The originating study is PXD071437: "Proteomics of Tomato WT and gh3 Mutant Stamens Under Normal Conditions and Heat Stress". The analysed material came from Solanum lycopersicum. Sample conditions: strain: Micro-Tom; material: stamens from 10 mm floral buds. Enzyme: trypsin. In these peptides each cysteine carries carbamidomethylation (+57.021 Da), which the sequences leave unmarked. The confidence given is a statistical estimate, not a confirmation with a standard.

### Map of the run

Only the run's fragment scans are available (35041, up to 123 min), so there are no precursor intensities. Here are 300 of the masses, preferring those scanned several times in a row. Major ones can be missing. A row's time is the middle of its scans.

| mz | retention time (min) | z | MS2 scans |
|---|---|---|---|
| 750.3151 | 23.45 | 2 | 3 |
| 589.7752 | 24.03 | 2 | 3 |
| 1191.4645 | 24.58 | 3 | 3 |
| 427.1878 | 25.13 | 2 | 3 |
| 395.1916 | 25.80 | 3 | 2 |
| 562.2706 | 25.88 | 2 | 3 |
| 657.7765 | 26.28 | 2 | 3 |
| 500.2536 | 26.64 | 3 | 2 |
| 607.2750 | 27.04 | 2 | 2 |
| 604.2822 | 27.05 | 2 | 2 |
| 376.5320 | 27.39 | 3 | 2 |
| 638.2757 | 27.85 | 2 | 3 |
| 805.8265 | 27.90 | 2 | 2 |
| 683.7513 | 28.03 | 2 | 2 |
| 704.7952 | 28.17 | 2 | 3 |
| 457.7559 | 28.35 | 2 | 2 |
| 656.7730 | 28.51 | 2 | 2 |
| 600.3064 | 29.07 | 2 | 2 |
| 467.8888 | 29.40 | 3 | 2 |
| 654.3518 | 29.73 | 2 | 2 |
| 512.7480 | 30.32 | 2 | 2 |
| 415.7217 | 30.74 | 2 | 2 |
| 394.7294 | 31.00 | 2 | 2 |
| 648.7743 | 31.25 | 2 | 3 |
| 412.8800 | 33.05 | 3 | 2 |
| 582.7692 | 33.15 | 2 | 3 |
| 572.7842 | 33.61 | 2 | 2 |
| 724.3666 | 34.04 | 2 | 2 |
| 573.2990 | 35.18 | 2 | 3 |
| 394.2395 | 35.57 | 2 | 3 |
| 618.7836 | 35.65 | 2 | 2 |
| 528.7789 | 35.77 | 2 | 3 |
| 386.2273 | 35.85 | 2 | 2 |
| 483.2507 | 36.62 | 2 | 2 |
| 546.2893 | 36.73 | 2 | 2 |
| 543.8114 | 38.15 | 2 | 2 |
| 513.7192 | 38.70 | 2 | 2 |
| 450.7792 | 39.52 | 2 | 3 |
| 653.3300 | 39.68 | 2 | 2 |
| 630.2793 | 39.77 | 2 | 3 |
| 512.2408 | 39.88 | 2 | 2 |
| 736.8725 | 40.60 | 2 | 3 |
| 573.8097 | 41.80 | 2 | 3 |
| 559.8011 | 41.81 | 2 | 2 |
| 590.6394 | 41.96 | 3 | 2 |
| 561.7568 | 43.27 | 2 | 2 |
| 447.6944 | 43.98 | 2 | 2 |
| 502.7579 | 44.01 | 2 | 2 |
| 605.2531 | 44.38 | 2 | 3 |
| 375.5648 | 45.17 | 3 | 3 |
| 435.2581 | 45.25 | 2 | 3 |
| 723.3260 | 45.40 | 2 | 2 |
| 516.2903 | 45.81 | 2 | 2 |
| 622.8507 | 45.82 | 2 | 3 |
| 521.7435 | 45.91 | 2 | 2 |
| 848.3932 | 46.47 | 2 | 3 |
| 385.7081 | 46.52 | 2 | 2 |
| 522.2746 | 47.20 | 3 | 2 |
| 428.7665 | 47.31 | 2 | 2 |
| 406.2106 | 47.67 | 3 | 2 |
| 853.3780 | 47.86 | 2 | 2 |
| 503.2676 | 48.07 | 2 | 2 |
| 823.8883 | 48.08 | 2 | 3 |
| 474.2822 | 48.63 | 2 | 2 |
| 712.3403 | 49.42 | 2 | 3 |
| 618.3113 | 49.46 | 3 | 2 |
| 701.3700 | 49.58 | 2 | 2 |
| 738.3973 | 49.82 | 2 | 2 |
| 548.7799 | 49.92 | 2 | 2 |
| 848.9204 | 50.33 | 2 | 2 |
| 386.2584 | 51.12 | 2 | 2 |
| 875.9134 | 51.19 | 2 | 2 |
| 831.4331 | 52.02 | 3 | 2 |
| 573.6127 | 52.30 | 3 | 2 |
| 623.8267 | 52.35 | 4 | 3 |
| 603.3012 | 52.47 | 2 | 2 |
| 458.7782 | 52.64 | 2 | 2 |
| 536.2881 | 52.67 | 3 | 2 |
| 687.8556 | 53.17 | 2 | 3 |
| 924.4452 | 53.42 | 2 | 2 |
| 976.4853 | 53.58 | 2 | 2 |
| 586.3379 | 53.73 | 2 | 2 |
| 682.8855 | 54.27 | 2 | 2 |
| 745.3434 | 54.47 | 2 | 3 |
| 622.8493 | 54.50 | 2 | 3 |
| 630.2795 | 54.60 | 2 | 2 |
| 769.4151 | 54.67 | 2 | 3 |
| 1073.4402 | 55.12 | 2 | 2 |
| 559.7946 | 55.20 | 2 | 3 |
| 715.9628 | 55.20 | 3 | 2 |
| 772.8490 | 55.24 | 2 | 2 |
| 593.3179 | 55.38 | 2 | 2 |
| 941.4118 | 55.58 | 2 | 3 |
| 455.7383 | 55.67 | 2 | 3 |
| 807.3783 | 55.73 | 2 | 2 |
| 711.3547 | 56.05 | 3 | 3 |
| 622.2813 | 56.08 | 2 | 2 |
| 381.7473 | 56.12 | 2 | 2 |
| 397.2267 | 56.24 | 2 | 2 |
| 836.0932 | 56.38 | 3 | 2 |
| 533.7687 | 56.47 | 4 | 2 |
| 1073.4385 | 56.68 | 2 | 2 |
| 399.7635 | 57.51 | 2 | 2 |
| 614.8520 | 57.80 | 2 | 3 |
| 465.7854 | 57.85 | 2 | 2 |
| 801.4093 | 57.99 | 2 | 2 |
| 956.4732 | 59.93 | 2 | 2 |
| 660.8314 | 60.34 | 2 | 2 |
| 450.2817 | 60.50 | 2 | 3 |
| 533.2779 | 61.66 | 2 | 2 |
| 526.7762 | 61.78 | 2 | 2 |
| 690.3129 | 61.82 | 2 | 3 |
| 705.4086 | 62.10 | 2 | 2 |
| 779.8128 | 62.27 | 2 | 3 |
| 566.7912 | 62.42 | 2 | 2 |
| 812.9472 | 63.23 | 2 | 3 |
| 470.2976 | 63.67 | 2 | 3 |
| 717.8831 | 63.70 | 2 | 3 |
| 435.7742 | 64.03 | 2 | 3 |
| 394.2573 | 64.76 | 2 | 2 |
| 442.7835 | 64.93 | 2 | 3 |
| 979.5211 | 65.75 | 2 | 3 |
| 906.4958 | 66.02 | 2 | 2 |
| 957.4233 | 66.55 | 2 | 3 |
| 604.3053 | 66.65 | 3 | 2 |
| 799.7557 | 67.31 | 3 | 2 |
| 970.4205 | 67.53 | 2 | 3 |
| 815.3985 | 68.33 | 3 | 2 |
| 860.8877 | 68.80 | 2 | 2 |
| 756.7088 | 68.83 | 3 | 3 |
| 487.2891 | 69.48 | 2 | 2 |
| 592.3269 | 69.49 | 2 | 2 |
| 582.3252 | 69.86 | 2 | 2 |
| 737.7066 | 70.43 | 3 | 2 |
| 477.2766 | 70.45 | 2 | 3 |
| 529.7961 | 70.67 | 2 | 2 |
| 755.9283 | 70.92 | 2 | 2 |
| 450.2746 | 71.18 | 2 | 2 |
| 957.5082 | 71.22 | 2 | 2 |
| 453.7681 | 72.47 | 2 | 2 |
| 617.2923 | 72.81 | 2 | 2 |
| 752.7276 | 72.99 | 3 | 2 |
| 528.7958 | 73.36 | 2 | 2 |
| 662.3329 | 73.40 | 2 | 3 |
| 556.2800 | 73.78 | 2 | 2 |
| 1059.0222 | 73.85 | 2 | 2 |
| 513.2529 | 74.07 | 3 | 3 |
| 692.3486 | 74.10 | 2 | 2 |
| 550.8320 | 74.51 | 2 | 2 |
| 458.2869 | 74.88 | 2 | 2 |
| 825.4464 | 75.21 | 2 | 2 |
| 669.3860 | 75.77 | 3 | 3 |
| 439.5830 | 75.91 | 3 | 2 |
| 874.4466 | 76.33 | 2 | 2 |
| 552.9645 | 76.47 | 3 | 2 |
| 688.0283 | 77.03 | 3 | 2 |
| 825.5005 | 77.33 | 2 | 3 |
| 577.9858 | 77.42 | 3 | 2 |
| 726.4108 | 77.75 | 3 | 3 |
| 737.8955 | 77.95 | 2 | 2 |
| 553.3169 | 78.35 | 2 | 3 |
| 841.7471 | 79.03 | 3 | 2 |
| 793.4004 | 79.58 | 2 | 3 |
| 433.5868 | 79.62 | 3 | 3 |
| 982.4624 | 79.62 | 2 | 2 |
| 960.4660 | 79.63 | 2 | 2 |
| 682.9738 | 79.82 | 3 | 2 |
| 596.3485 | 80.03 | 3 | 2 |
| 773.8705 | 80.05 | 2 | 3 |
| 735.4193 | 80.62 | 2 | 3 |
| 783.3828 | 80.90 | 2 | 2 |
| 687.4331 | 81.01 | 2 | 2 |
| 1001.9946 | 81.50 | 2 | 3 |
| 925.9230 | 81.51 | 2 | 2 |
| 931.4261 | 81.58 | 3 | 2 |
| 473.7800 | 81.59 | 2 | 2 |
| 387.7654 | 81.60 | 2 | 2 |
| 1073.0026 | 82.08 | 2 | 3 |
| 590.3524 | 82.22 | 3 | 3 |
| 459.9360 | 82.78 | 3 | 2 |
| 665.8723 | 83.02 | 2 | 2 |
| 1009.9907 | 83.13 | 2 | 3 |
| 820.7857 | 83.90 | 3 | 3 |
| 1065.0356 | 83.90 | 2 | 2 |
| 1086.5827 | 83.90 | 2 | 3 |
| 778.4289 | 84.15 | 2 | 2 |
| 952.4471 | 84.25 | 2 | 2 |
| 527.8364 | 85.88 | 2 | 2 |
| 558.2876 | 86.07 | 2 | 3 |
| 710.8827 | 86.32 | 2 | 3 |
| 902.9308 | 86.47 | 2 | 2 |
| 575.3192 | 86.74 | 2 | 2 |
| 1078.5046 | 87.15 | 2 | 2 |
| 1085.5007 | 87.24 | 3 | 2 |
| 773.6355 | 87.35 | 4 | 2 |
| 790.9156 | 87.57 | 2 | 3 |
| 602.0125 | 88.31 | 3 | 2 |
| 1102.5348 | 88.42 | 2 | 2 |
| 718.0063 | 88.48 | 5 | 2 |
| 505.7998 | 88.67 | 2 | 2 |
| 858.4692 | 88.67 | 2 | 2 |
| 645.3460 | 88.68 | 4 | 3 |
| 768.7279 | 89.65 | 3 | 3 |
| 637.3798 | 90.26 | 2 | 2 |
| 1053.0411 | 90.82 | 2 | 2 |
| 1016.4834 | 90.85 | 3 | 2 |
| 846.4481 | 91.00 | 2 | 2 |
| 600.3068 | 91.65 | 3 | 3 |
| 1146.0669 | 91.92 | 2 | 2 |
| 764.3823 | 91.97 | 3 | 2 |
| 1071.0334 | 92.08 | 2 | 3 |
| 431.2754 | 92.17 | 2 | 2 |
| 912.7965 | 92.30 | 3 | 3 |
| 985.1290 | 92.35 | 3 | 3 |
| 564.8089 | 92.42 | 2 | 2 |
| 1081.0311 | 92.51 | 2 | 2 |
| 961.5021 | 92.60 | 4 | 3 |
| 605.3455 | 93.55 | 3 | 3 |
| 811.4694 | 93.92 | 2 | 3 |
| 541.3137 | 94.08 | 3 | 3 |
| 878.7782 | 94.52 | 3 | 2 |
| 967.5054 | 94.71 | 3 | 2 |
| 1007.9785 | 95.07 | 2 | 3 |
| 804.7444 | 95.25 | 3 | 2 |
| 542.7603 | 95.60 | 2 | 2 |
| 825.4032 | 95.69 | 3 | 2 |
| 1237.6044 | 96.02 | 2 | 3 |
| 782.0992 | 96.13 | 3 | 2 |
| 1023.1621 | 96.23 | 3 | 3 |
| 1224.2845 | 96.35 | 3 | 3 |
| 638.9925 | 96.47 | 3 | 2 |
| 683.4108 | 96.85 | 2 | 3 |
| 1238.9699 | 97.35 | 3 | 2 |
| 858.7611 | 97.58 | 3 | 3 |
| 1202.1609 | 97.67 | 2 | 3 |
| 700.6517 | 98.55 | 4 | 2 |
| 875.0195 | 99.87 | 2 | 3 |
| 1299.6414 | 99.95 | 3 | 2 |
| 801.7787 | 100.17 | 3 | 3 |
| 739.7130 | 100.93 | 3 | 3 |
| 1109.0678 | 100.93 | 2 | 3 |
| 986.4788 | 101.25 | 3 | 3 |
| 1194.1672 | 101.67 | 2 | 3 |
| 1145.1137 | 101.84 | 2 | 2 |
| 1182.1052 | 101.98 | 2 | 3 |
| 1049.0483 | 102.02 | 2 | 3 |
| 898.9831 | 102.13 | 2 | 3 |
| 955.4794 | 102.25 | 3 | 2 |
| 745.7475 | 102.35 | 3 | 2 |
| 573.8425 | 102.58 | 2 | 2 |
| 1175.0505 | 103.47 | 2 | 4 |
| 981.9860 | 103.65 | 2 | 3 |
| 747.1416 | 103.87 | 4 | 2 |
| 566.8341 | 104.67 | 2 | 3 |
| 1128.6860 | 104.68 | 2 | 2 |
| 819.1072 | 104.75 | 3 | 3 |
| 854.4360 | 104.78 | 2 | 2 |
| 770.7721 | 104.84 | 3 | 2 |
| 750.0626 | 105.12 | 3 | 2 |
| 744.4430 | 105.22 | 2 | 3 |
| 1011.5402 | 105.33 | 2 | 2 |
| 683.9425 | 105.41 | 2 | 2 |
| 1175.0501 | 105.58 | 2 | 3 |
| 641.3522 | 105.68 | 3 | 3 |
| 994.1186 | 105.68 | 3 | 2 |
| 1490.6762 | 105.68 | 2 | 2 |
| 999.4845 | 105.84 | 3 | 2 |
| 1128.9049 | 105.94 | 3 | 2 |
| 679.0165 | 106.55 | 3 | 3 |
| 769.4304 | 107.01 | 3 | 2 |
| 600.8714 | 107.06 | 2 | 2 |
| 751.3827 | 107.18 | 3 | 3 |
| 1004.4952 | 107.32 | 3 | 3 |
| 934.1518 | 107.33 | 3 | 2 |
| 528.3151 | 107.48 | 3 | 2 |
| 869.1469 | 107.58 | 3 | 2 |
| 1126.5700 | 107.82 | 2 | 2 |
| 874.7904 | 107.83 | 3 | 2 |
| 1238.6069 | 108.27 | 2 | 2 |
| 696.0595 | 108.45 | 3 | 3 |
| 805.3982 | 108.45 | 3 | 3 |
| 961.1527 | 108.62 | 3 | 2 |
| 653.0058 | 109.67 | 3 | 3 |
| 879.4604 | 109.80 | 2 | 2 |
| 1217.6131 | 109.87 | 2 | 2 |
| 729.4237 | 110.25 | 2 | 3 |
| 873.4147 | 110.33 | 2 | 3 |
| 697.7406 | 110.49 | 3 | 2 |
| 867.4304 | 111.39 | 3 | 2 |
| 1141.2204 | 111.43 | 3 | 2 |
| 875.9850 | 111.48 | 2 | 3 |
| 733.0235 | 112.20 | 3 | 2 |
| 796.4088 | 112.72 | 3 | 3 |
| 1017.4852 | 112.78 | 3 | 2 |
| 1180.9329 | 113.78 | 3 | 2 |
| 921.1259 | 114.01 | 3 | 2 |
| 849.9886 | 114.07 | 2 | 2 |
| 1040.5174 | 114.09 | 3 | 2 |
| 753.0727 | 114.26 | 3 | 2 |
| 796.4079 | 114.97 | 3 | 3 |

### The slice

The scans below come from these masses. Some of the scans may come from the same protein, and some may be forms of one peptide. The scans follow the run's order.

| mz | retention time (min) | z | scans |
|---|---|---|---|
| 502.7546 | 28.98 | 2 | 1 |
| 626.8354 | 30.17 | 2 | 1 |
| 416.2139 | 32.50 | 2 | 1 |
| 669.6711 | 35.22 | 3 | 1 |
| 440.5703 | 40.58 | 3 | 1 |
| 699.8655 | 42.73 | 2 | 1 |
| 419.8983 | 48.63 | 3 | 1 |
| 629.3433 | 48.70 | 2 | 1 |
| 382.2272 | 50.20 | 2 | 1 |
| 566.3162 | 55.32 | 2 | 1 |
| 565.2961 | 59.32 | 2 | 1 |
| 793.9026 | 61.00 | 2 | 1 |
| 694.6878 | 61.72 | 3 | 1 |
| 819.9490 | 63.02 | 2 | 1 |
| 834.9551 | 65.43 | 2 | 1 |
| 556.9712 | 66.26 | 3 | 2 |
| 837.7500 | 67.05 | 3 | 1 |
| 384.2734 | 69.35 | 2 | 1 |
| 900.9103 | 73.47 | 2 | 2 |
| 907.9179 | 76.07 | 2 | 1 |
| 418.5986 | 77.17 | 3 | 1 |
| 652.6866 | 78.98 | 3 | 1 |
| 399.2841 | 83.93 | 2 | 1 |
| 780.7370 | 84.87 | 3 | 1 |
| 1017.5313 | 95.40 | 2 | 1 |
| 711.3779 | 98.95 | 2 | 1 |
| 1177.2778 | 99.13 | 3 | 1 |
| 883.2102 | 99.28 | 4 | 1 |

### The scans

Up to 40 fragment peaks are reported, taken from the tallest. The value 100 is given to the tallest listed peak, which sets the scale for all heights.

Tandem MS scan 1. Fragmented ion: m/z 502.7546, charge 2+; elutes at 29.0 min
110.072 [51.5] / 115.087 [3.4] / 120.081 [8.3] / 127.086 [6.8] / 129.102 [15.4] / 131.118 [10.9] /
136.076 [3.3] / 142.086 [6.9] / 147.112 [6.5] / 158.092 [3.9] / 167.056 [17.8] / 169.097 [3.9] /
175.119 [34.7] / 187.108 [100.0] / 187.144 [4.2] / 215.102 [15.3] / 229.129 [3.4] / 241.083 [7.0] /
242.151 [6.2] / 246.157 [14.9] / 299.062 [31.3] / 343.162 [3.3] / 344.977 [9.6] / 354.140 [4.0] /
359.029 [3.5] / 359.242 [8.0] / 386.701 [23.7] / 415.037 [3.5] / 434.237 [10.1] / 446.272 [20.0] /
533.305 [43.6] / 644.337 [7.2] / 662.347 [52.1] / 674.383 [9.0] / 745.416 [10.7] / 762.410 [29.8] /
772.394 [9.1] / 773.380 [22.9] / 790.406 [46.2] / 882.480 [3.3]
Peak assignments: y1 175.119; y2 246.157; y3 359.242; y4 446.272; y5 533.305; y6 662.347; y7 790.406; b2 215.102; b3 343.162; y1-17 158.092; y2-17 229.129; y6-18 644.337; y7-18 772.394; y7-17 773.380; y7-18^2+ 386.701; a2 187.108
Leading candidate: DVQESSLAR, confident, 99%
Source protein: SMP domain-containing protein (LOC101246866, A0A3Q7EMP6)

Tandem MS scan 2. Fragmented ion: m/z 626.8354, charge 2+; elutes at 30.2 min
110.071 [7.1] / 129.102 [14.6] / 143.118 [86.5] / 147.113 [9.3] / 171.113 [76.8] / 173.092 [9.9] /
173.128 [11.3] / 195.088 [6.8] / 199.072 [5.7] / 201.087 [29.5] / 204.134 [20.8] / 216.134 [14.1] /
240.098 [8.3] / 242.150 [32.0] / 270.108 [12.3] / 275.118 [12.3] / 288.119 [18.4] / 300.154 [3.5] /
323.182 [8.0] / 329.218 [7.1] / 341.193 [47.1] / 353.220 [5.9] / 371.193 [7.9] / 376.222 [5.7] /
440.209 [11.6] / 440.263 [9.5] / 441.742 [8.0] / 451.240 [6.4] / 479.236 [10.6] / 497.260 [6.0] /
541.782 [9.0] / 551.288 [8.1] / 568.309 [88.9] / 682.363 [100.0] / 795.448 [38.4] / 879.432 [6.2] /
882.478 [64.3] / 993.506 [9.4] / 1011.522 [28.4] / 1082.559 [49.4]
Peak assignments: y1 147.113; y2 204.134; y3 341.193; y4 440.263; y7 682.363; y8 795.448; y9 882.478; y9^2+ 441.742; y10 1011.522; y11 1082.559; y11^2+ 541.782; b2 171.113; b3 242.150; b4 371.193; y1-18 129.102; y3-18 323.182; y5-17 551.288; y10-18 993.506; y10-18^2+ 497.260; b5-18 440.209; a2 143.118; internal AE-28 173.092; internal HG 195.088; internal AE 201.087; internal AES-18 270.108; internal AES 288.119; internal VAE 300.154; H immonium 110.071
Leading candidate: AVAESIGGQVHGK, confident, 99%
Source protein: SMP domain-containing protein (LOC101246866, A0A3Q7EMP6)

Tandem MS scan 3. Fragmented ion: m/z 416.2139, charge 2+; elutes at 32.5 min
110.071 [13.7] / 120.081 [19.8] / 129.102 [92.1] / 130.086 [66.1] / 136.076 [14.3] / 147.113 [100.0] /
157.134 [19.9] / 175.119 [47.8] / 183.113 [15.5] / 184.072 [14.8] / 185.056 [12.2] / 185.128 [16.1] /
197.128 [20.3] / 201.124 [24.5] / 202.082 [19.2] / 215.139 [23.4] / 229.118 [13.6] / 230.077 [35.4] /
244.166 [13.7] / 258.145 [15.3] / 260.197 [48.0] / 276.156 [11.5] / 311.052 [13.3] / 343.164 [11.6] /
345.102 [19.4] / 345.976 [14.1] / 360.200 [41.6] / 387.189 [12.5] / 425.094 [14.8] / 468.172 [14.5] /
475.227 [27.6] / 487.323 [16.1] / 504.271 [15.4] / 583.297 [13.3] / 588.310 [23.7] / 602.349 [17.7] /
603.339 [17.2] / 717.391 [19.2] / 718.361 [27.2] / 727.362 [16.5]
Peak assignments: y1 147.113; y2 260.197; y4 487.323; y4^2+ 244.166; y5 602.349; b2 230.077; b3 345.102; y1-18 129.102; y1-17 130.086; a2 202.082; internal DNI 343.164
Leading candidate: NDDNILK, confident, 98%
Source protein: SMP domain-containing protein (LOC101246866, A0A3Q7EMP6)

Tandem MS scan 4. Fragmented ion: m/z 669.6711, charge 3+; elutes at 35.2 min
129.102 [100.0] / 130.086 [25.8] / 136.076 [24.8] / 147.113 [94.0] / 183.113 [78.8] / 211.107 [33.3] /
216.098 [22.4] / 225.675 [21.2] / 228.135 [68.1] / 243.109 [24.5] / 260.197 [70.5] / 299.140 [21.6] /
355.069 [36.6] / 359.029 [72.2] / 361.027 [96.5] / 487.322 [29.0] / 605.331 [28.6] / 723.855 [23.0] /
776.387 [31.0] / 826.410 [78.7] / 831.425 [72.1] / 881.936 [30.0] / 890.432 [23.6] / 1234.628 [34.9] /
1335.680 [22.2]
Against scan 3, this peptide measures about 1175.58 Da heavier. Shared peaks include scan 3's y1, y2 and y4.
Peak assignments: y1 147.113; y2 260.197; y4 487.322; y7 831.425; y11 1234.628; y12 1335.680; y15^2+ 826.410; y16^2+ 890.432; b2 228.135; y1-18 129.102; y1-17 130.086; y16-17^2+ 881.936; b2-17 211.107; internal TN 216.098; internal NQ 243.109
Leading candidate: LNQTNTTSSTKNDDNILK, fairly confident, 90%
Source protein: SMP domain-containing protein (LOC101246866, A0A3Q7EMP6)

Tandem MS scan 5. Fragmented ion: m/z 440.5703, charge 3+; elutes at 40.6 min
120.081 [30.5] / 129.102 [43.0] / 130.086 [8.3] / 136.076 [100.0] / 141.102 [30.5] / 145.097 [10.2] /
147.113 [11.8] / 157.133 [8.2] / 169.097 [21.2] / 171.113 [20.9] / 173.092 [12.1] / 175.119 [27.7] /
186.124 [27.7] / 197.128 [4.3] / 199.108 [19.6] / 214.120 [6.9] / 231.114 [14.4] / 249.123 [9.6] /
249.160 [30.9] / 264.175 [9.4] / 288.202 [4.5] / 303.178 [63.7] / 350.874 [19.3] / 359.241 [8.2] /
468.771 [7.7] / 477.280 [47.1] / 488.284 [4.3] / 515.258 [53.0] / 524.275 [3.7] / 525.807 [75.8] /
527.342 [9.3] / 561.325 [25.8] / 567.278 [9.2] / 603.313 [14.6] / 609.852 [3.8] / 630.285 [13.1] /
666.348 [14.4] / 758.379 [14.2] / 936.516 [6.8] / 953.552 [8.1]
Peak assignments: y1 175.119; y2 303.178; y4 515.258; y5 630.285; y6 758.379; a2 249.160; Y immonium 136.076
Leading candidate: YLTAIKDPDQR, confident, 99%
Source protein: acyl-CoA oxidase (A0A3Q7IB30)

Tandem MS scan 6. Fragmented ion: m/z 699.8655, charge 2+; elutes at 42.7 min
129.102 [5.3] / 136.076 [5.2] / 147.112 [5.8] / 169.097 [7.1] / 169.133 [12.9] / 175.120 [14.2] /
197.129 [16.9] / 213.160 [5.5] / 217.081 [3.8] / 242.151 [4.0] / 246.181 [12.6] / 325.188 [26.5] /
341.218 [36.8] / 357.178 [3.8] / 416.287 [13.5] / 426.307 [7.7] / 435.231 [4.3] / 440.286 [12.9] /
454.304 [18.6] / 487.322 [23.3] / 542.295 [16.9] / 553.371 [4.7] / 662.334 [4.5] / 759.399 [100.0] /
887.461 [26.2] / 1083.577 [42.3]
Peak assignments: y1 175.120; y7 759.399; y8 887.461; y10 1083.577; y10^2+ 542.295; y8-18^2+ 435.231; b2-18 169.097; internal PV-28 169.133; internal PV 197.129; internal SE 217.081; internal PVQ 325.188
Leading candidate: VSEPVQPSEGLTR, fairly confident, 90%
Source protein: Inositol hexakisphosphate and diphosphoinositol-pentakisphosphate kinase (A0A3Q7F8M3)

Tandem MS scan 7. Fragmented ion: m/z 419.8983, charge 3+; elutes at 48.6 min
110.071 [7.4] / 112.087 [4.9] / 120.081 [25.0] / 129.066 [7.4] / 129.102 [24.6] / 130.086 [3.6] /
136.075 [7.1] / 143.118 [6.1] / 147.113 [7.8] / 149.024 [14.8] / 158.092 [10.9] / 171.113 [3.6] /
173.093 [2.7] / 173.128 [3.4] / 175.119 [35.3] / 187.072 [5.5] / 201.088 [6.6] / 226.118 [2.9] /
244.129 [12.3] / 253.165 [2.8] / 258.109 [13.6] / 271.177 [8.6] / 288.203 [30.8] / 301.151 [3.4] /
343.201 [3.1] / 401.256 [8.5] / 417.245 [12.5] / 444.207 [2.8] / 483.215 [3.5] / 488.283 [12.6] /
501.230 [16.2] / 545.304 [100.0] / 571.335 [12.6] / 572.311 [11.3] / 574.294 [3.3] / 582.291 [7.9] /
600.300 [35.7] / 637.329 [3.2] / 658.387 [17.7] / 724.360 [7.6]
Peak assignments: y1 175.119; y2 288.203; y3 417.245; y4 488.283; y5 545.304; y6 658.387; b2 244.129; b4 444.207; b5 501.230; b6 600.300; y1-17 158.092; y2-17 271.177; b2-18 226.118; b5-18 483.215; b6-18 582.291; internal GA 129.066; internal IG-28 143.118; internal IG 171.113; internal AE-28 173.093; internal DA 187.072; internal AE 201.088; internal AEG 258.109; R-17 immonium 112.087
Leading candidate: KDAEGVIGAELR, confident, 99%
Source protein: SMP domain-containing protein (LOC101246866, A0A3Q7EMP6)

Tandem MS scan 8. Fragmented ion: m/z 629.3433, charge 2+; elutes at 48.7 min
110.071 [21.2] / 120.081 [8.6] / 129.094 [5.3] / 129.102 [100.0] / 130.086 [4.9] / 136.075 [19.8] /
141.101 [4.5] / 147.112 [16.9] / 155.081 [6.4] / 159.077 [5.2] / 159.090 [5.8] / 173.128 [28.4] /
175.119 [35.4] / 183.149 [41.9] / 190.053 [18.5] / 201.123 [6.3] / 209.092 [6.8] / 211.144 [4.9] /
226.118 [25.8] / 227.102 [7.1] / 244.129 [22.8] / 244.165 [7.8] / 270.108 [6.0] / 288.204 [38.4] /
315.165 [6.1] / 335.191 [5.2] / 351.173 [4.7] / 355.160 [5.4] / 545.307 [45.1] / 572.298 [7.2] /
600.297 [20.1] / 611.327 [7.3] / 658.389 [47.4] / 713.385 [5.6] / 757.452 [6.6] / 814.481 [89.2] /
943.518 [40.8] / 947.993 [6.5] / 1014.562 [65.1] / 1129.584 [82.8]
Same neutral mass as scan 7, in a different charge state and at about the same time. Recurring here: that scan's b2, b6, y1, y2, y5 and y6.
Peak assignments: y1 175.119; y2 288.204; y5 545.307; y6 658.389; y7 757.452; y8 814.481; y9 943.518; y10 1014.562; y11 1129.584; b2 244.129; b3 315.165; b6 600.297; b7 713.385; b2-18 226.118; b2-17 227.102
Leading candidate: KDAEGVIGAELR, confident, 99%
Source protein: SMP domain-containing protein (LOC101246866, A0A3Q7EMP6)

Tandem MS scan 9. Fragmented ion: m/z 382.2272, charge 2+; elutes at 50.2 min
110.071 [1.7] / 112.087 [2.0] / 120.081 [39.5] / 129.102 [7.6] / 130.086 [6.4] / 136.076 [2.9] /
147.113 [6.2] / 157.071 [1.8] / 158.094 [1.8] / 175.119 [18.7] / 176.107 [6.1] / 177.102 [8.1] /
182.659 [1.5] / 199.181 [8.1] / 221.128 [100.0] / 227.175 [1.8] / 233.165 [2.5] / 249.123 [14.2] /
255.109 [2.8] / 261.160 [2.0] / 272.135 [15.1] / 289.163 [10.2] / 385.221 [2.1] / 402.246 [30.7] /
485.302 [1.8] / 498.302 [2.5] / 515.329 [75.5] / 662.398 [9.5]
Peak assignments: none
Leading candidate: none found

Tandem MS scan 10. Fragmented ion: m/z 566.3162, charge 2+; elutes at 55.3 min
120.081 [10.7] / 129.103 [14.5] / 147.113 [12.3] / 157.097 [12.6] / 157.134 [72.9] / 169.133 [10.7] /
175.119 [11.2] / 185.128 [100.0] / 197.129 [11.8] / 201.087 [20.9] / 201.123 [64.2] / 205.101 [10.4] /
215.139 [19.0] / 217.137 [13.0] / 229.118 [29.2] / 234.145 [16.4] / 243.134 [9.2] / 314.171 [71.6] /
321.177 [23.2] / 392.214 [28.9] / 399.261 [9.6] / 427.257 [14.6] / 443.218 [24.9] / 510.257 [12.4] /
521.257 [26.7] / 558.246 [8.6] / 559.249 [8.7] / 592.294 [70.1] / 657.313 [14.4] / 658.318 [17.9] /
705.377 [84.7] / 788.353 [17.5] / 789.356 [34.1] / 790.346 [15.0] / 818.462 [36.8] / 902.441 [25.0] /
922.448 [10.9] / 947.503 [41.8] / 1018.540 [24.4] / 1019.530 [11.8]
Peak assignments: y1 147.113; y2 234.145; y3 321.177; y4 392.214; y5 521.257; y6 592.294; y7 705.377; y8 818.462; y9 947.503; y10 1018.540; b2 185.128; b3 314.171; b4 427.257; y1-18 129.103; a2 157.134; a4 399.261; internal AE 201.087; internal EI-28 215.139; internal EI 243.134
Leading candidate: LAEILAEASSK, confident, 99%
Source protein: SMP domain-containing protein (LOC101246866, A0A3Q7EMP6)

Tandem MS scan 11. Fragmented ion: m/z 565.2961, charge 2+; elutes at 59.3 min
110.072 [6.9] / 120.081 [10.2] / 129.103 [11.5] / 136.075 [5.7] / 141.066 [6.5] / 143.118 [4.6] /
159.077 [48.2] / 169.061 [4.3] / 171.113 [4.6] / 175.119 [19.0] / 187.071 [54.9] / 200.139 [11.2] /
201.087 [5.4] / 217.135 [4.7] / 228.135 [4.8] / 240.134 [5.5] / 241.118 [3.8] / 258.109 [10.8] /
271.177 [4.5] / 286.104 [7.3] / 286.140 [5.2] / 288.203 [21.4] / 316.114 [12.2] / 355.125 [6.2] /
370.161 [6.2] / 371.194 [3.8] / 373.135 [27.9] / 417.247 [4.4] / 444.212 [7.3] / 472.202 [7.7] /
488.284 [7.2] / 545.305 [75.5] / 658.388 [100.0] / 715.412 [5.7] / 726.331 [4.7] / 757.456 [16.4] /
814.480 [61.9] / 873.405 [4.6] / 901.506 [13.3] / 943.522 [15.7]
Against scan 8, this peptide measures about 128.09 Da lighter. Recurring here: scan 8's y1, y2, y5, y6, y7, y8 and y9. Moved by the same mass: scan 8's b3 to 187.071 (b2 here), b6 to 472.202 (b5 here).
Peak assignments: y1 175.119; y2 288.203; y3 417.247; y4 488.284; y5 545.305; y6 658.388; y7 757.456; y8 814.480; y9 943.522; b2 187.071; b3 316.114; b4 373.135; b5 472.202; y2-17 271.177; b2-18 169.061; b4-18 355.125; a2 159.077; a5 444.212; internal IG-28 143.118; internal IG 171.113; internal AE 201.087; internal AEG 258.109; internal EGV 286.140; internal IGAE 371.194
Leading candidate: DAEGVIGAELR, confident, 99%
Source protein: SMP domain-containing protein (LOC101246866, A0A3Q7EMP6)

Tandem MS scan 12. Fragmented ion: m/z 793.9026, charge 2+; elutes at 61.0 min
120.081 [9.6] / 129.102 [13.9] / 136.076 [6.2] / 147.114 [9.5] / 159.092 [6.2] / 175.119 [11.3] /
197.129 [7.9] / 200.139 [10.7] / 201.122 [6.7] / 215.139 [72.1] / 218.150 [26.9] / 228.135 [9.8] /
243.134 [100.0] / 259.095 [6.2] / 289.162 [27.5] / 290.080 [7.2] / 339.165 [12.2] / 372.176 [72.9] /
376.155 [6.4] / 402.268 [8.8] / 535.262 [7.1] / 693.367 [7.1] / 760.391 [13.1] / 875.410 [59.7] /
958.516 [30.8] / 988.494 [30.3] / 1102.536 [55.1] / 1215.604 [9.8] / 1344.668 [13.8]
Peak assignments: y1 147.114; y2 218.150; y4 402.268; y8 875.410; y9 988.494; y10 1102.536; y12 1344.668; b2 243.134; b3 372.176; y1-18 129.102; y2-18 200.139; y2-17 201.122; a2 215.139; internal IN 228.135
Leading candidate: LEEINLDENDAIAK, confident, 99%
Source protein: EF-hand domain-containing protein (LOC101263533, A0A3Q7HHB8)

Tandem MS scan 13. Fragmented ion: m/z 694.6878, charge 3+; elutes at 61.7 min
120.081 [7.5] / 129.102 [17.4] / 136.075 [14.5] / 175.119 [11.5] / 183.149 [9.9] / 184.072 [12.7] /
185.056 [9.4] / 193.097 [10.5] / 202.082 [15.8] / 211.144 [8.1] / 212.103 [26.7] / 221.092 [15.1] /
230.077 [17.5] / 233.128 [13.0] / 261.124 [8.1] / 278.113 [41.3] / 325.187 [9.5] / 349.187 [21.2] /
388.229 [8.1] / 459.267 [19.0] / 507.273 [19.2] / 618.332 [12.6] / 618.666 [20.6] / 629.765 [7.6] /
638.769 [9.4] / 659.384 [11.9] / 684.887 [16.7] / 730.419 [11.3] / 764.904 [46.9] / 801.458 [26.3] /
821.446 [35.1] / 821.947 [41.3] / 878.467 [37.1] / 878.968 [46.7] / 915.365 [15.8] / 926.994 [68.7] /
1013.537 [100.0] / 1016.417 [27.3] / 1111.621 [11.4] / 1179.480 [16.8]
Peak assignments: y1 175.119; y4 388.229; y5 459.267; y7 659.384; y8 730.419; y9 801.458; y13 1111.621; y15^2+ 684.887; y16^2+ 764.904; y17^2+ 821.446; y18^2+ 878.467; y19^2+ 926.994; y19^3+ 618.332; b2 230.077; a2 202.082; internal PGG 212.103; internal PNL 325.187; y19^3+ isotope 618.666; y17^2+ isotope 821.947; y18^2+ isotope 878.968
Leading candidate: NDPNLCTRPGGVAASIAAAAR, confident, 99%
Source protein: SMP domain-containing protein (LOC101246866, A0A3Q7EMP6)

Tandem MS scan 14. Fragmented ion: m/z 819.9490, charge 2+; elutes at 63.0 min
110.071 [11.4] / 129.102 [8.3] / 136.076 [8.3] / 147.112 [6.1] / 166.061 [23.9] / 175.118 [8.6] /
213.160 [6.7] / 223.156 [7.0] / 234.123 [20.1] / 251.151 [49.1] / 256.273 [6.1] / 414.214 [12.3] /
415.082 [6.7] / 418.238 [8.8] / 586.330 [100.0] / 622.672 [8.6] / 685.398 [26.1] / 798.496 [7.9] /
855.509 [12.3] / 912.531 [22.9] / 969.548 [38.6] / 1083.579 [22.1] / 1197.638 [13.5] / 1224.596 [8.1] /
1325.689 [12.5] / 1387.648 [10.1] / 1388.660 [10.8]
Peak assignments: y1 175.118; y4 418.238; y6 586.330; y7 685.398; y8 798.496; y9 855.509; y10 912.531; y11 969.548; y12 1083.579; y13 1197.638; y15 1325.689; internal LV 213.160
Leading candidate: LSLGANNGGGLVPASGVR, confident, 99%
Source protein: glucan endo-1,3-beta-D-glucosidase (LOC101246556, A0A3Q7HSK0)

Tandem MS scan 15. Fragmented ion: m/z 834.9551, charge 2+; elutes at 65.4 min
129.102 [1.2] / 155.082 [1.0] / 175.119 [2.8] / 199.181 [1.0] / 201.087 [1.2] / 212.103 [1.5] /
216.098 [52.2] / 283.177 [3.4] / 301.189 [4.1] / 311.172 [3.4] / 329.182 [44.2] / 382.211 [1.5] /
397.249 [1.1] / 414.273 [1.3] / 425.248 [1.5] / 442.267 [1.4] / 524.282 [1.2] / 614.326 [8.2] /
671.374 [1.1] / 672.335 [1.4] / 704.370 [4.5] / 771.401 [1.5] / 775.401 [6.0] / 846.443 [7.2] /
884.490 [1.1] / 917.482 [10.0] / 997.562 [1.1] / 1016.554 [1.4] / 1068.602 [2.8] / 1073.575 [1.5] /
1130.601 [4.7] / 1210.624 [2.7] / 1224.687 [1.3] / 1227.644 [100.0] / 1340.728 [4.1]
Peak assignments: y1 175.119; y7 704.370; y8 775.401; y9 846.443; y10 917.482; y11 1016.554; y12 1073.575; y13 1130.601; y14 1227.644; y14^2+ 614.326; y15 1340.728; b2 216.098; b3 329.182; b4 442.267; y14-17 1210.624; b3-18 311.172; a3 301.189; a4 414.273; internal PG 155.082; internal PGG 212.103; internal PGGVA 382.211
Leading candidate: TNIIPGGVAAAAQSAATR, confident, 99%
Source protein: SMP domain-containing protein (LOC101246866, A0A3Q7EMP6)
Probable second peptide in the scan: AASSEGVALIVPDTSPR, charge 2, m/z 835.44; its peaks: y6 672.335; y7 771.401; y8 884.490; y9 997.562; y10 1068.602

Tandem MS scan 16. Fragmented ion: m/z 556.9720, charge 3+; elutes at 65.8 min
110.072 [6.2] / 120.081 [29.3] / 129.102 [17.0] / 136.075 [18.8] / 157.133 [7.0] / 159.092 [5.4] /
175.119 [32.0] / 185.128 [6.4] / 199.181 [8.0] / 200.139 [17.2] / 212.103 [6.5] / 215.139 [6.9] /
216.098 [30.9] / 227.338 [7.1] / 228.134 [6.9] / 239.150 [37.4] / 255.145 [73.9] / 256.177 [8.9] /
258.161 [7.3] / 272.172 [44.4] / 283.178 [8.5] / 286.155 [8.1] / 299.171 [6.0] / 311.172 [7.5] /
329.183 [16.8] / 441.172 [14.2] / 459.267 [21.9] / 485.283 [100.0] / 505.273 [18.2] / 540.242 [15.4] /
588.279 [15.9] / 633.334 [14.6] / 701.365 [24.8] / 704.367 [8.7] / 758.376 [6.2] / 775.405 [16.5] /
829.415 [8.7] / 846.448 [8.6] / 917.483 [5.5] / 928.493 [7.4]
Same neutral mass as scan 15, in a different charge state and at about the same time. Shared peaks include scan 15's b2, b3, y1, y7, y8, y9 and y10.
Peak assignments: y1 175.119; y5 505.273; y6 633.334; y7 704.367; y8 775.405; y9 846.448; y10 917.483; b2 216.098; b3 329.183; y2-18 258.161; y8-17 758.376; y9-17 829.415; b3-18 311.172; internal PGG 212.103; internal GVA 228.134; internal GVAA 299.171
Leading candidate: TNIIPGGVAAAAQSAATR, confident, 99%
Source protein: SMP domain-containing protein (LOC101246866, A0A3Q7EMP6)

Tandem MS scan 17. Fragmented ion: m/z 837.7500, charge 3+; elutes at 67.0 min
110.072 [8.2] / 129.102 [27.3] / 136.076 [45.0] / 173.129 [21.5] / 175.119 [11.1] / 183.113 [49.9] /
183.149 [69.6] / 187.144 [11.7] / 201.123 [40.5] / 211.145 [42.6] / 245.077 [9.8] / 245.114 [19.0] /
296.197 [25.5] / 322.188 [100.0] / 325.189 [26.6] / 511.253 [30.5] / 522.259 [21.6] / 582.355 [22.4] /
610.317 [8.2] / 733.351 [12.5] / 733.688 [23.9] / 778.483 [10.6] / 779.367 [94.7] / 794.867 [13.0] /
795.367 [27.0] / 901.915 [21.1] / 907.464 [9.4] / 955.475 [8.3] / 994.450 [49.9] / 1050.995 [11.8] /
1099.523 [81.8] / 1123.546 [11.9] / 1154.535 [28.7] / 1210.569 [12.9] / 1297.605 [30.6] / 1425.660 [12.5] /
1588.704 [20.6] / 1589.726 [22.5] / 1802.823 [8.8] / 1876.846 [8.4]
Peak assignments: y1 175.119; y2 322.188; y7 779.367; y8 907.464; y10 1123.546; y11 1210.569; y12 1297.605; y13 1425.660; y14^2+ 794.867; y16 1802.823; y16^2+ 901.915; y18^2+ 994.450; y19^2+ 1050.995; y20^2+ 1099.523; y20^3+ 733.351; b2 201.123; b2-18 183.113; b3-18 296.197; a2 173.129; internal IP-28 183.149; internal IP 211.145; internal PLN 325.189; internal PLNAD 511.253; internal PLNADV 610.317; Y immonium 136.076; y20^3+ isotope 733.688
Leading candidate: VTIPLNADVYQSSSEKPSTGDFR, confident, 99%
Source protein: glucan endo-1,3-beta-D-glucosidase (LOC101246556, A0A3Q7HSK0)

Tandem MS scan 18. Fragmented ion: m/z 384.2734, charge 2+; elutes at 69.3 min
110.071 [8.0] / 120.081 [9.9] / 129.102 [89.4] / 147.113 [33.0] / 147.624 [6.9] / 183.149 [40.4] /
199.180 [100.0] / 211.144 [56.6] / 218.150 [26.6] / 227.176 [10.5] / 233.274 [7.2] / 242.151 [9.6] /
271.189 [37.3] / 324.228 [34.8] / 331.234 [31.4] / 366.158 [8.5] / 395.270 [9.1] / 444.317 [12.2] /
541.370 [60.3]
Peak assignments: y1 147.113; y2 218.150; y3 331.234; y4 444.317; y5 541.370; y5^2+ 271.189; b2 227.176; b3 324.228; y1-18 129.102; a2 199.180; internal LP-28 183.149; internal LP 211.144
Leading candidate: LLPLLAK, fairly confident, 90%
Source protein: acyl-CoA oxidase (A0A3Q7IB30)

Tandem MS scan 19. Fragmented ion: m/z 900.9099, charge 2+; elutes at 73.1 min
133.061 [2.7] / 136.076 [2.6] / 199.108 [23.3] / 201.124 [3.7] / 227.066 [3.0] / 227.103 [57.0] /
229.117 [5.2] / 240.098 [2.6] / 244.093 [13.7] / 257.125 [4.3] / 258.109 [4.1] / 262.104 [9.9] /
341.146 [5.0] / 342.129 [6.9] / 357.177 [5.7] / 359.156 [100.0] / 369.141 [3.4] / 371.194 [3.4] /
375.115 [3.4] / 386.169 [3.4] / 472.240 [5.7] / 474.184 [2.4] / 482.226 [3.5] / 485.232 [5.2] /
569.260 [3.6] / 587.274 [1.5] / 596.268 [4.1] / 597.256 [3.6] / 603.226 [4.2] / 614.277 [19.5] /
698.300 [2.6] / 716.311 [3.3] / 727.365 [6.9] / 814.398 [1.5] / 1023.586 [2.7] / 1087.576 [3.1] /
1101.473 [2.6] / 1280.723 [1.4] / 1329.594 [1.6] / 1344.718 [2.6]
Peak assignments: y1 133.061; y2 262.104; y3 359.156; y4 472.240; b2 229.117; b3 357.177; b4 485.232; b5 614.277; b6 727.365; b7 814.398; b10 1101.473; b12 1329.594; y2-18 244.093; y3-18 341.146; y3-17 342.129; b5-18 596.268; b5-17 597.256; a2 201.124; internal PE-28 199.108; internal PE 227.103; internal QE-18 240.098; internal QQ 257.125; internal QE 258.109; internal QEI 371.194; internal SDGD 375.115; internal QQE 386.169
Leading candidate: DLQQEISDGDVEIPEN, confident, 99%
Source protein: 60S ribosomal protein L12 (LOC101259021, K4DAA0)

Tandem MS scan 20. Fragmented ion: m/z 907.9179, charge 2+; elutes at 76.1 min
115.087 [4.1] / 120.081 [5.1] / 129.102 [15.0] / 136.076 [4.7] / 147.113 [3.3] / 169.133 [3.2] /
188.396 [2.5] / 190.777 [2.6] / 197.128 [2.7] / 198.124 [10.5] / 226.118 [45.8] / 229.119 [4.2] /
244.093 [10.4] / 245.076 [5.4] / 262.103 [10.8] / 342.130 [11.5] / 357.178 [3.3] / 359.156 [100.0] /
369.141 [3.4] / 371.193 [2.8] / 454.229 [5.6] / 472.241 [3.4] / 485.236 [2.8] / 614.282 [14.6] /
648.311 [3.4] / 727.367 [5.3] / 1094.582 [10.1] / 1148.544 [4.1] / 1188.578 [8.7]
Peak assignments: y2 262.103; y3 359.156; y4 472.241; b2 229.119; b3 357.178; b4 485.236; b5 614.282; b6 727.367; y2-18 244.093; y2-17 245.076; y3-17 342.130; y4-18 454.229; internal PQ-28 198.124; internal PQ 226.118; internal QEI 371.193
Leading candidate: DLQQEITDGDVEIPQD, confident, 99%
Source protein: a variant or close relative of 60S ribosomal protein L12 (LOC101259021, K4DAA0)

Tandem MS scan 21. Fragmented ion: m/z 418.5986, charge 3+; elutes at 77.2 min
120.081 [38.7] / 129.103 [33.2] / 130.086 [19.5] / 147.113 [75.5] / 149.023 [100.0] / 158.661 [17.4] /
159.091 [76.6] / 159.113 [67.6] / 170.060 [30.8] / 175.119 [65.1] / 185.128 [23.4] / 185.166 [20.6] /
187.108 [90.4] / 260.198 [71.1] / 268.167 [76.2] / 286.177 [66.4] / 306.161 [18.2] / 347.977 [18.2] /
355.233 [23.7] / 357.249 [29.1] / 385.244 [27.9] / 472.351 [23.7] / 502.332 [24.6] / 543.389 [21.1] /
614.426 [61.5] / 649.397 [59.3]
Peak assignments: y1 147.113; y2 260.198; y4 472.351; y5 543.389; y6 614.426; b2 187.108; b3 286.177; b4 385.244; y1-18 129.103; y1-17 130.086; b3-18 268.167; a2 159.113; a4 357.249; internal AL 185.128; internal AALV 355.233
Leading candidate: VSVVPSAAALVIK, confident, 99%
Source protein: 60S ribosomal protein L12 (LOC101259021, K4DAA0)

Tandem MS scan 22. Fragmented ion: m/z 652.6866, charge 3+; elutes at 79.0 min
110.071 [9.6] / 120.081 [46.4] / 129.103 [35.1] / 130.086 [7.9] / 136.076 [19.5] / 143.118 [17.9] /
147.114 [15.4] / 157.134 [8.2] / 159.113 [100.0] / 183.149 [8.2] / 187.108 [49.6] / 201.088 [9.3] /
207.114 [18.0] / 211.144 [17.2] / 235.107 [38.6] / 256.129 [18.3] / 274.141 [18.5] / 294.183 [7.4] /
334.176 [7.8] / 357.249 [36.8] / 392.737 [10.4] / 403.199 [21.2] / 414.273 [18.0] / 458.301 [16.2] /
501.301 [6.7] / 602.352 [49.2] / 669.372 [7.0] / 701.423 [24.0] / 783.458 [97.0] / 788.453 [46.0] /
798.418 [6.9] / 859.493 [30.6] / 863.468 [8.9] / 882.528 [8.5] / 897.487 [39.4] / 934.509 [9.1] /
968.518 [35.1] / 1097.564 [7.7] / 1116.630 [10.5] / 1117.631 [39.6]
Peak assignments: y1 147.114; y3 357.249; y4 414.273; y5 501.301; y6 602.352; y7 701.423; y8 788.453; y9 859.493; b6 669.372; b8 897.487; b9 968.518; b10 1097.564; y1-18 129.103; y1-17 130.086; y18-17^2+ 934.509; a2 143.118; internal SV-28 159.113; internal PL-28 183.149; internal SV 187.108; internal AE 201.088; internal PL 211.144; H immonium 110.071; F immonium 120.081
Leading candidate: AVLHTFLDAEASVTSGPLK, confident, 99%
Source protein: acyl-CoA oxidase (A0A3Q7IB30)

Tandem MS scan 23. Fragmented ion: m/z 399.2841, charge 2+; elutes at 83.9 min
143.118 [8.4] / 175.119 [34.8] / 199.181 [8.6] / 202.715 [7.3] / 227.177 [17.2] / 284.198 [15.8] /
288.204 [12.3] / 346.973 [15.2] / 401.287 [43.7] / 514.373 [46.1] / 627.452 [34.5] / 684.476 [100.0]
Peak assignments: y1 175.119; y2 288.204; y3 401.287; y4 514.373; y6 684.476; b3 284.198; internal LL-28 199.181; internal LL 227.177
Leading candidate: LAVLLLR, tentative, 45% / IAVILIR, tentative, 45% / VALIILR, doubtful, 10%
Source protein: non-specific serine/threonine protein kinase (A0A3Q7F6U5)

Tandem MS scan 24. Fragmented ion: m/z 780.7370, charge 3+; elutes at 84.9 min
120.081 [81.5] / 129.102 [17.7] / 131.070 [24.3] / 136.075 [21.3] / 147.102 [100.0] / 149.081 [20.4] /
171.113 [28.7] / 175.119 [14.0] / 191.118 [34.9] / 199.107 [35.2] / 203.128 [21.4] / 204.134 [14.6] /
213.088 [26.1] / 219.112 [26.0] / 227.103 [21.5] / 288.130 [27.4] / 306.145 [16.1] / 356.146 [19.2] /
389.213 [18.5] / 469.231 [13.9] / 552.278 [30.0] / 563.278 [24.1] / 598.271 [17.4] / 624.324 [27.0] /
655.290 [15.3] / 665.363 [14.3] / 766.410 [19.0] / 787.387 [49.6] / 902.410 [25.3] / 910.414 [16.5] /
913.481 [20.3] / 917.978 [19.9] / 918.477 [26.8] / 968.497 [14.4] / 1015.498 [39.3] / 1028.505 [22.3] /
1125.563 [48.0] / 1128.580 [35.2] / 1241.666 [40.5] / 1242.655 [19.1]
Peak assignments: y1 175.119; y5 624.324; y6 787.387; y7 902.410; y8 1015.498; y9 1128.580; y10 1241.666; y16^2+ 917.978; y17^2+ 968.497; b2 219.112; b3 306.145; b3-18 288.130; a2 191.118; internal TP-28 171.113; internal TP 199.107; internal PE 227.103; F immonium 120.081; Y immonium 136.075; y16^2+ isotope 918.477
Leading candidate: AFSVTPNGPEVLILDYPSHQR, confident, 99%
Source protein: acyl-CoA oxidase (A0A3Q7IB30)

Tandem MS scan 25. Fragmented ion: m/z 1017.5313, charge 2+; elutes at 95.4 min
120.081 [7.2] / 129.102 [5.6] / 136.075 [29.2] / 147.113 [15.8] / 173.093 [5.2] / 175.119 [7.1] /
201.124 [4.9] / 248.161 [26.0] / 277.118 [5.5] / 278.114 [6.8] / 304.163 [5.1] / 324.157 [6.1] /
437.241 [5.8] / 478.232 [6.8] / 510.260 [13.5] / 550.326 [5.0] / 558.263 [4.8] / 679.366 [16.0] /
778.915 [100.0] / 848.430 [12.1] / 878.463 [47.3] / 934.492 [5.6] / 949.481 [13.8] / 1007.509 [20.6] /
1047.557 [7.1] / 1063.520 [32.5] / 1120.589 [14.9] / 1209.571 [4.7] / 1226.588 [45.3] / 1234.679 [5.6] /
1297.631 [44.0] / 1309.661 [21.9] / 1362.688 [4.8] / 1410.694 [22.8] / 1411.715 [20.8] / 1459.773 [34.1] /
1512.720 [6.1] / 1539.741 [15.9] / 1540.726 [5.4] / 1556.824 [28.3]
Peak assignments: y1 147.113; y2 248.161; y4 510.260; y8 878.463; y9 1007.509; y10 1120.589; y13 1459.773; y14 1556.824; y14^2+ 778.915; b2 201.124; b4 478.232; b13 1411.715; y1-18 129.102; b5-17 558.263; internal YN 278.114; internal PPE 324.157; internal PPEL 437.241; internal PPELL 550.326; internal PPELLE 679.366; F immonium 120.081; Y immonium 136.075
Leading candidate: LSYNPPELLEPSAIFDTK, fairly confident, 90%
Source protein: acyl-CoA oxidase (A0A3Q7IB30)

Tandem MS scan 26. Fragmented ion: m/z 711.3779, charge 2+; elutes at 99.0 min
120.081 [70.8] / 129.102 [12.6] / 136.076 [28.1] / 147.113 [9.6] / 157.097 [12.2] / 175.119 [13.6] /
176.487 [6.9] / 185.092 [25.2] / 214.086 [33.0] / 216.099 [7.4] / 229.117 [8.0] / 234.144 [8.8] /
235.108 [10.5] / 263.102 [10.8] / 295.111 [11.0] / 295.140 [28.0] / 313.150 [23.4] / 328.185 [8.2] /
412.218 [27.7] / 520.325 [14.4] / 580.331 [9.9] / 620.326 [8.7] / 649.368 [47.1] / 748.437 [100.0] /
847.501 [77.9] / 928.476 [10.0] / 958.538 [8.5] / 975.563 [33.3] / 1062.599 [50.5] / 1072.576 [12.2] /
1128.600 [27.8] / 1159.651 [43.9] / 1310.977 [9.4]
Peak assignments: y1 175.119; y4 520.325; y5 649.368; y6 748.437; y7 847.501; y8 975.563; y9 1062.599; y10 1159.651; y10^2+ 580.331; b2 263.102; y8-17 958.538; a2 235.108; internal PS-28 157.097; internal PS 185.092; internal SQ 216.099; internal VE 229.117; internal PSQ-18 295.140; internal PSQ 313.150; internal VVE 328.185; internal PSQV 412.218; F immonium 120.081
Leading candidate: FDPSQVVEVFVR, confident, 99%
Source protein: 60S ribosomal protein L12 (LOC101259021, K4DAA0)

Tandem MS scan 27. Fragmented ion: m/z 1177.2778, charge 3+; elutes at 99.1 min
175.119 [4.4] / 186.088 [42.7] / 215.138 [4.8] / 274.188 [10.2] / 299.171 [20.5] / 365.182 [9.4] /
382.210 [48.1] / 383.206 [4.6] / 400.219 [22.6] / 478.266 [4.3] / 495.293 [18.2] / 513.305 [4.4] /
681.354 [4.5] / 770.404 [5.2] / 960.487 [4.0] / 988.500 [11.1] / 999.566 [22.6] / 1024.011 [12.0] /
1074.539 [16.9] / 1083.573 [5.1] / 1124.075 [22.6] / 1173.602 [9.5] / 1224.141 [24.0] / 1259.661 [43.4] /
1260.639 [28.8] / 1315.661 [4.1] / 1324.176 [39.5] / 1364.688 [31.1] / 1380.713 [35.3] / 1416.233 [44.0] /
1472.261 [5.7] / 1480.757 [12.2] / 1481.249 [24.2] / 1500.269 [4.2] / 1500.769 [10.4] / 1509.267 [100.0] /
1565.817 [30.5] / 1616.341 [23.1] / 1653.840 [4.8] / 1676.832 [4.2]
Peak assignments: y1 175.119; y2 274.188; y10 999.566; y13 1364.688; y19^2+ 988.500; y20^2+ 1024.011; y21^2+ 1074.539; y22^2+ 1124.075; y23^2+ 1173.602; y24^2+ 1224.141; y25^2+ 1259.661; y26^2+ 1324.176; y27^2+ 1380.713; y28^2+ 1416.233; y29^2+ 1480.757; y30^2+ 1509.267; y31^2+ 1565.817; y32^2+ 1616.341; b2 186.088; b3 299.171; b4 400.219; b5 513.305; b8 770.404; b11 1083.573; y26-17^2+ 1315.661; y29-17^2+ 1472.261; y30-18^2+ 1500.269; y30-17^2+ 1500.769; b4-18 382.210; b5-18 495.293; b7-18 681.354; internal IT 215.138; y29^2+ isotope 1481.249
Leading candidate: ANITIGEALEATVVTAGSRPVDYSDAAAIQAAEVR, confident, 99%
Source protein: SMP domain-containing protein (LOC101246866, A0A3Q7EMP6)

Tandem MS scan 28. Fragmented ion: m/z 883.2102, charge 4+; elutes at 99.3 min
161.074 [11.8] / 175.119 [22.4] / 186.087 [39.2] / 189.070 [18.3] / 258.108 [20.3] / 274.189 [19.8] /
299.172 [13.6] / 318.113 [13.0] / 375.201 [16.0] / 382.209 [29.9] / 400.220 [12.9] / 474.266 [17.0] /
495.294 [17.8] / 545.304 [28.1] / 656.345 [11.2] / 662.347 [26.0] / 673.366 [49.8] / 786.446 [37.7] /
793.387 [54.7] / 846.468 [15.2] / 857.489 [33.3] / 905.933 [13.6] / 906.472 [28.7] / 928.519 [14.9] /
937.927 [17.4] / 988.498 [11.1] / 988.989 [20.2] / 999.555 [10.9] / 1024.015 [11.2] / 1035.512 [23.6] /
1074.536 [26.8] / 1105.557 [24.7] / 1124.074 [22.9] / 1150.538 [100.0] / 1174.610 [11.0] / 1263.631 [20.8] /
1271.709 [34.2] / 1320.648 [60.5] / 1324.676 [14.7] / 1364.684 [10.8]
Same neutral mass as scan 27, in a different charge state and at about the same time. Shared peaks include scan 27's y1, y2, y10, y13, y19^2+, y20^2+, y21^2+ and y22^2+.
Peak assignments: y1 175.119; y2 274.189; y4 474.266; y5 545.304; y6 673.366; y7 786.446; y8 857.489; y9 928.519; y10 999.555; y13 1364.684; y19^2+ 988.498; y20^2+ 1024.015; y21^2+ 1074.536; y22^2+ 1124.074; b2 186.087; b3 299.172; b4 400.220; y6-17 656.345; b4-18 382.209; b5-18 495.294; internal GEA 258.108
Leading candidate: ANITIGEALEATVVTAGSRPVDYSDAAAIQAAEVR, confident, 99%
Source protein: SMP domain-containing protein (LOC101246866, A0A3Q7EMP6)
Probable second peptide in the scan: GMEQGIDEIMSSLAER, charge 2, m/z 883.41; its peaks: b2 189.070; b3 318.113; y3 375.201; y6 662.347; y7 793.387; y8 906.472; y9 1035.512; y10 1150.538; y11 1263.631; y12 1320.648

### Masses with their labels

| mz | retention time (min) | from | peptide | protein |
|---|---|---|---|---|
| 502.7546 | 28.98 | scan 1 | DVQESSLAR | SMP domain-containing protein (A0A3Q7EMP6) |
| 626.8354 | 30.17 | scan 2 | AVAESIGGQVHGK | SMP domain-containing protein (A0A3Q7EMP6) |
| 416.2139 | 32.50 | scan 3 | NDDNILK | SMP domain-containing protein (A0A3Q7EMP6) |
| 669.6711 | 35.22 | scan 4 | LNQTNTTSSTKNDDNILK | SMP domain-containing protein (A0A3Q7EMP6) |
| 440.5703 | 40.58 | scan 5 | YLTAIKDPDQR | acyl-CoA oxidase (A0A3Q7IB30) |
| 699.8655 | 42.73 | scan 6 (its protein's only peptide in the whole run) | VSEPVQPSEGLTR | Inositol hexakisphosphate and diphosphoinositol-pentakisphosphate kinase (A0A3Q7F8M3) (rests on one peptide) |
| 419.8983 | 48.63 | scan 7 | KDAEGVIGAELR | SMP domain-containing protein (A0A3Q7EMP6) |
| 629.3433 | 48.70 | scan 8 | KDAEGVIGAELR | SMP domain-containing protein (A0A3Q7EMP6) |
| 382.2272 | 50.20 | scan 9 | unknown | - |
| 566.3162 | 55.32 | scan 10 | LAEILAEASSK | SMP domain-containing protein (A0A3Q7EMP6) |
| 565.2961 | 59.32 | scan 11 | DAEGVIGAELR | SMP domain-containing protein (A0A3Q7EMP6) |
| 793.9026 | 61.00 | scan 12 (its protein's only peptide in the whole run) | LEEINLDENDAIAK | EF-hand domain-containing protein (A0A3Q7HHB8) (rests on one peptide) |
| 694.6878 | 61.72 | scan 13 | NDPNLCTRPGGVAASIAAAAR | SMP domain-containing protein (A0A3Q7EMP6) |
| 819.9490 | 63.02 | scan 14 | LSLGANNGGGLVPASGVR | glucan endo-1,3-beta-D-glucosidase (A0A3Q7HSK0) |
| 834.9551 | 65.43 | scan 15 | TNIIPGGVAAAAQSAATR | SMP domain-containing protein (A0A3Q7EMP6) |
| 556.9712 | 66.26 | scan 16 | TNIIPGGVAAAAQSAATR | SMP domain-containing protein (A0A3Q7EMP6) |
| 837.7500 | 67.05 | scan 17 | VTIPLNADVYQSSSEKPSTGDFR | glucan endo-1,3-beta-D-glucosidase (A0A3Q7HSK0) |
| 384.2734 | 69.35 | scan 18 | LLPLLAK | acyl-CoA oxidase (A0A3Q7IB30) |
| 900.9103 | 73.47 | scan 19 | DLQQEISDGDVEIPEN | 60S ribosomal protein L12 (K4DAA0) |
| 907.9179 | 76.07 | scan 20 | DLQQEITDGDVEIPQD | a variant or close relative of 60S ribosomal protein L12 (K4DAA0) |
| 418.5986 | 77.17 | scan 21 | VSVVPSAAALVIK | 60S ribosomal protein L12 (K4DAA0) |
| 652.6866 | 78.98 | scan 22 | AVLHTFLDAEASVTSGPLK | acyl-CoA oxidase (A0A3Q7IB30) |
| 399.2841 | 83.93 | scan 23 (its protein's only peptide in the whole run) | LAVLLLR (I or L uncertain) | non-specific serine/threonine protein kinase (A0A3Q7F6U5) (rests on one peptide) |
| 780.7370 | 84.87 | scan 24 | AFSVTPNGPEVLILDYPSHQR | acyl-CoA oxidase (A0A3Q7IB30) |
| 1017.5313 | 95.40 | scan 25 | LSYNPPELLEPSAIFDTK | acyl-CoA oxidase (A0A3Q7IB30) |
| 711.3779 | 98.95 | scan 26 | FDPSQVVEVFVR | 60S ribosomal protein L12 (K4DAA0) |
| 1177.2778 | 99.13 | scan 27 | ANITIGEALEATVVTAGSRPVDYSDAAAIQAAEVR | SMP domain-containing protein (A0A3Q7EMP6) |
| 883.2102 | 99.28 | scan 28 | ANITIGEALEATVVTAGSRPVDYSDAAAIQAAEVR | SMP domain-containing protein (A0A3Q7EMP6) |

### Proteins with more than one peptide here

- Scans 1, 2, 3, 4, 7, 8, 10, 11, 13, 15, 16, 27 and 28: 10 peptides of SMP domain-containing protein (LOC101246866, A0A3Q7EMP6). These scans cover residues 20-28, 31-43, 57-91, 96-113, 126-136 and 146-196 of its 200 residues.
- Scans 5, 18, 22, 24 and 25: 5 peptides of acyl-CoA oxidase (A0A3Q7IB30). These scans cover residues 40-57, 442-452, 491-511, 513-519 and 705-723 of its 805 residues.
- Scans 14 and 17: 2 peptides of glucan endo-1,3-beta-D-glucosidase (LOC101246556, A0A3Q7HSK0). These scans cover residues 158-180 and 344-361 of its 489 residues.
- Scans 19, 20, 21 and 26: 4 peptides of 60S ribosomal protein L12 (LOC101259021, K4DAA0) or of its close relatives.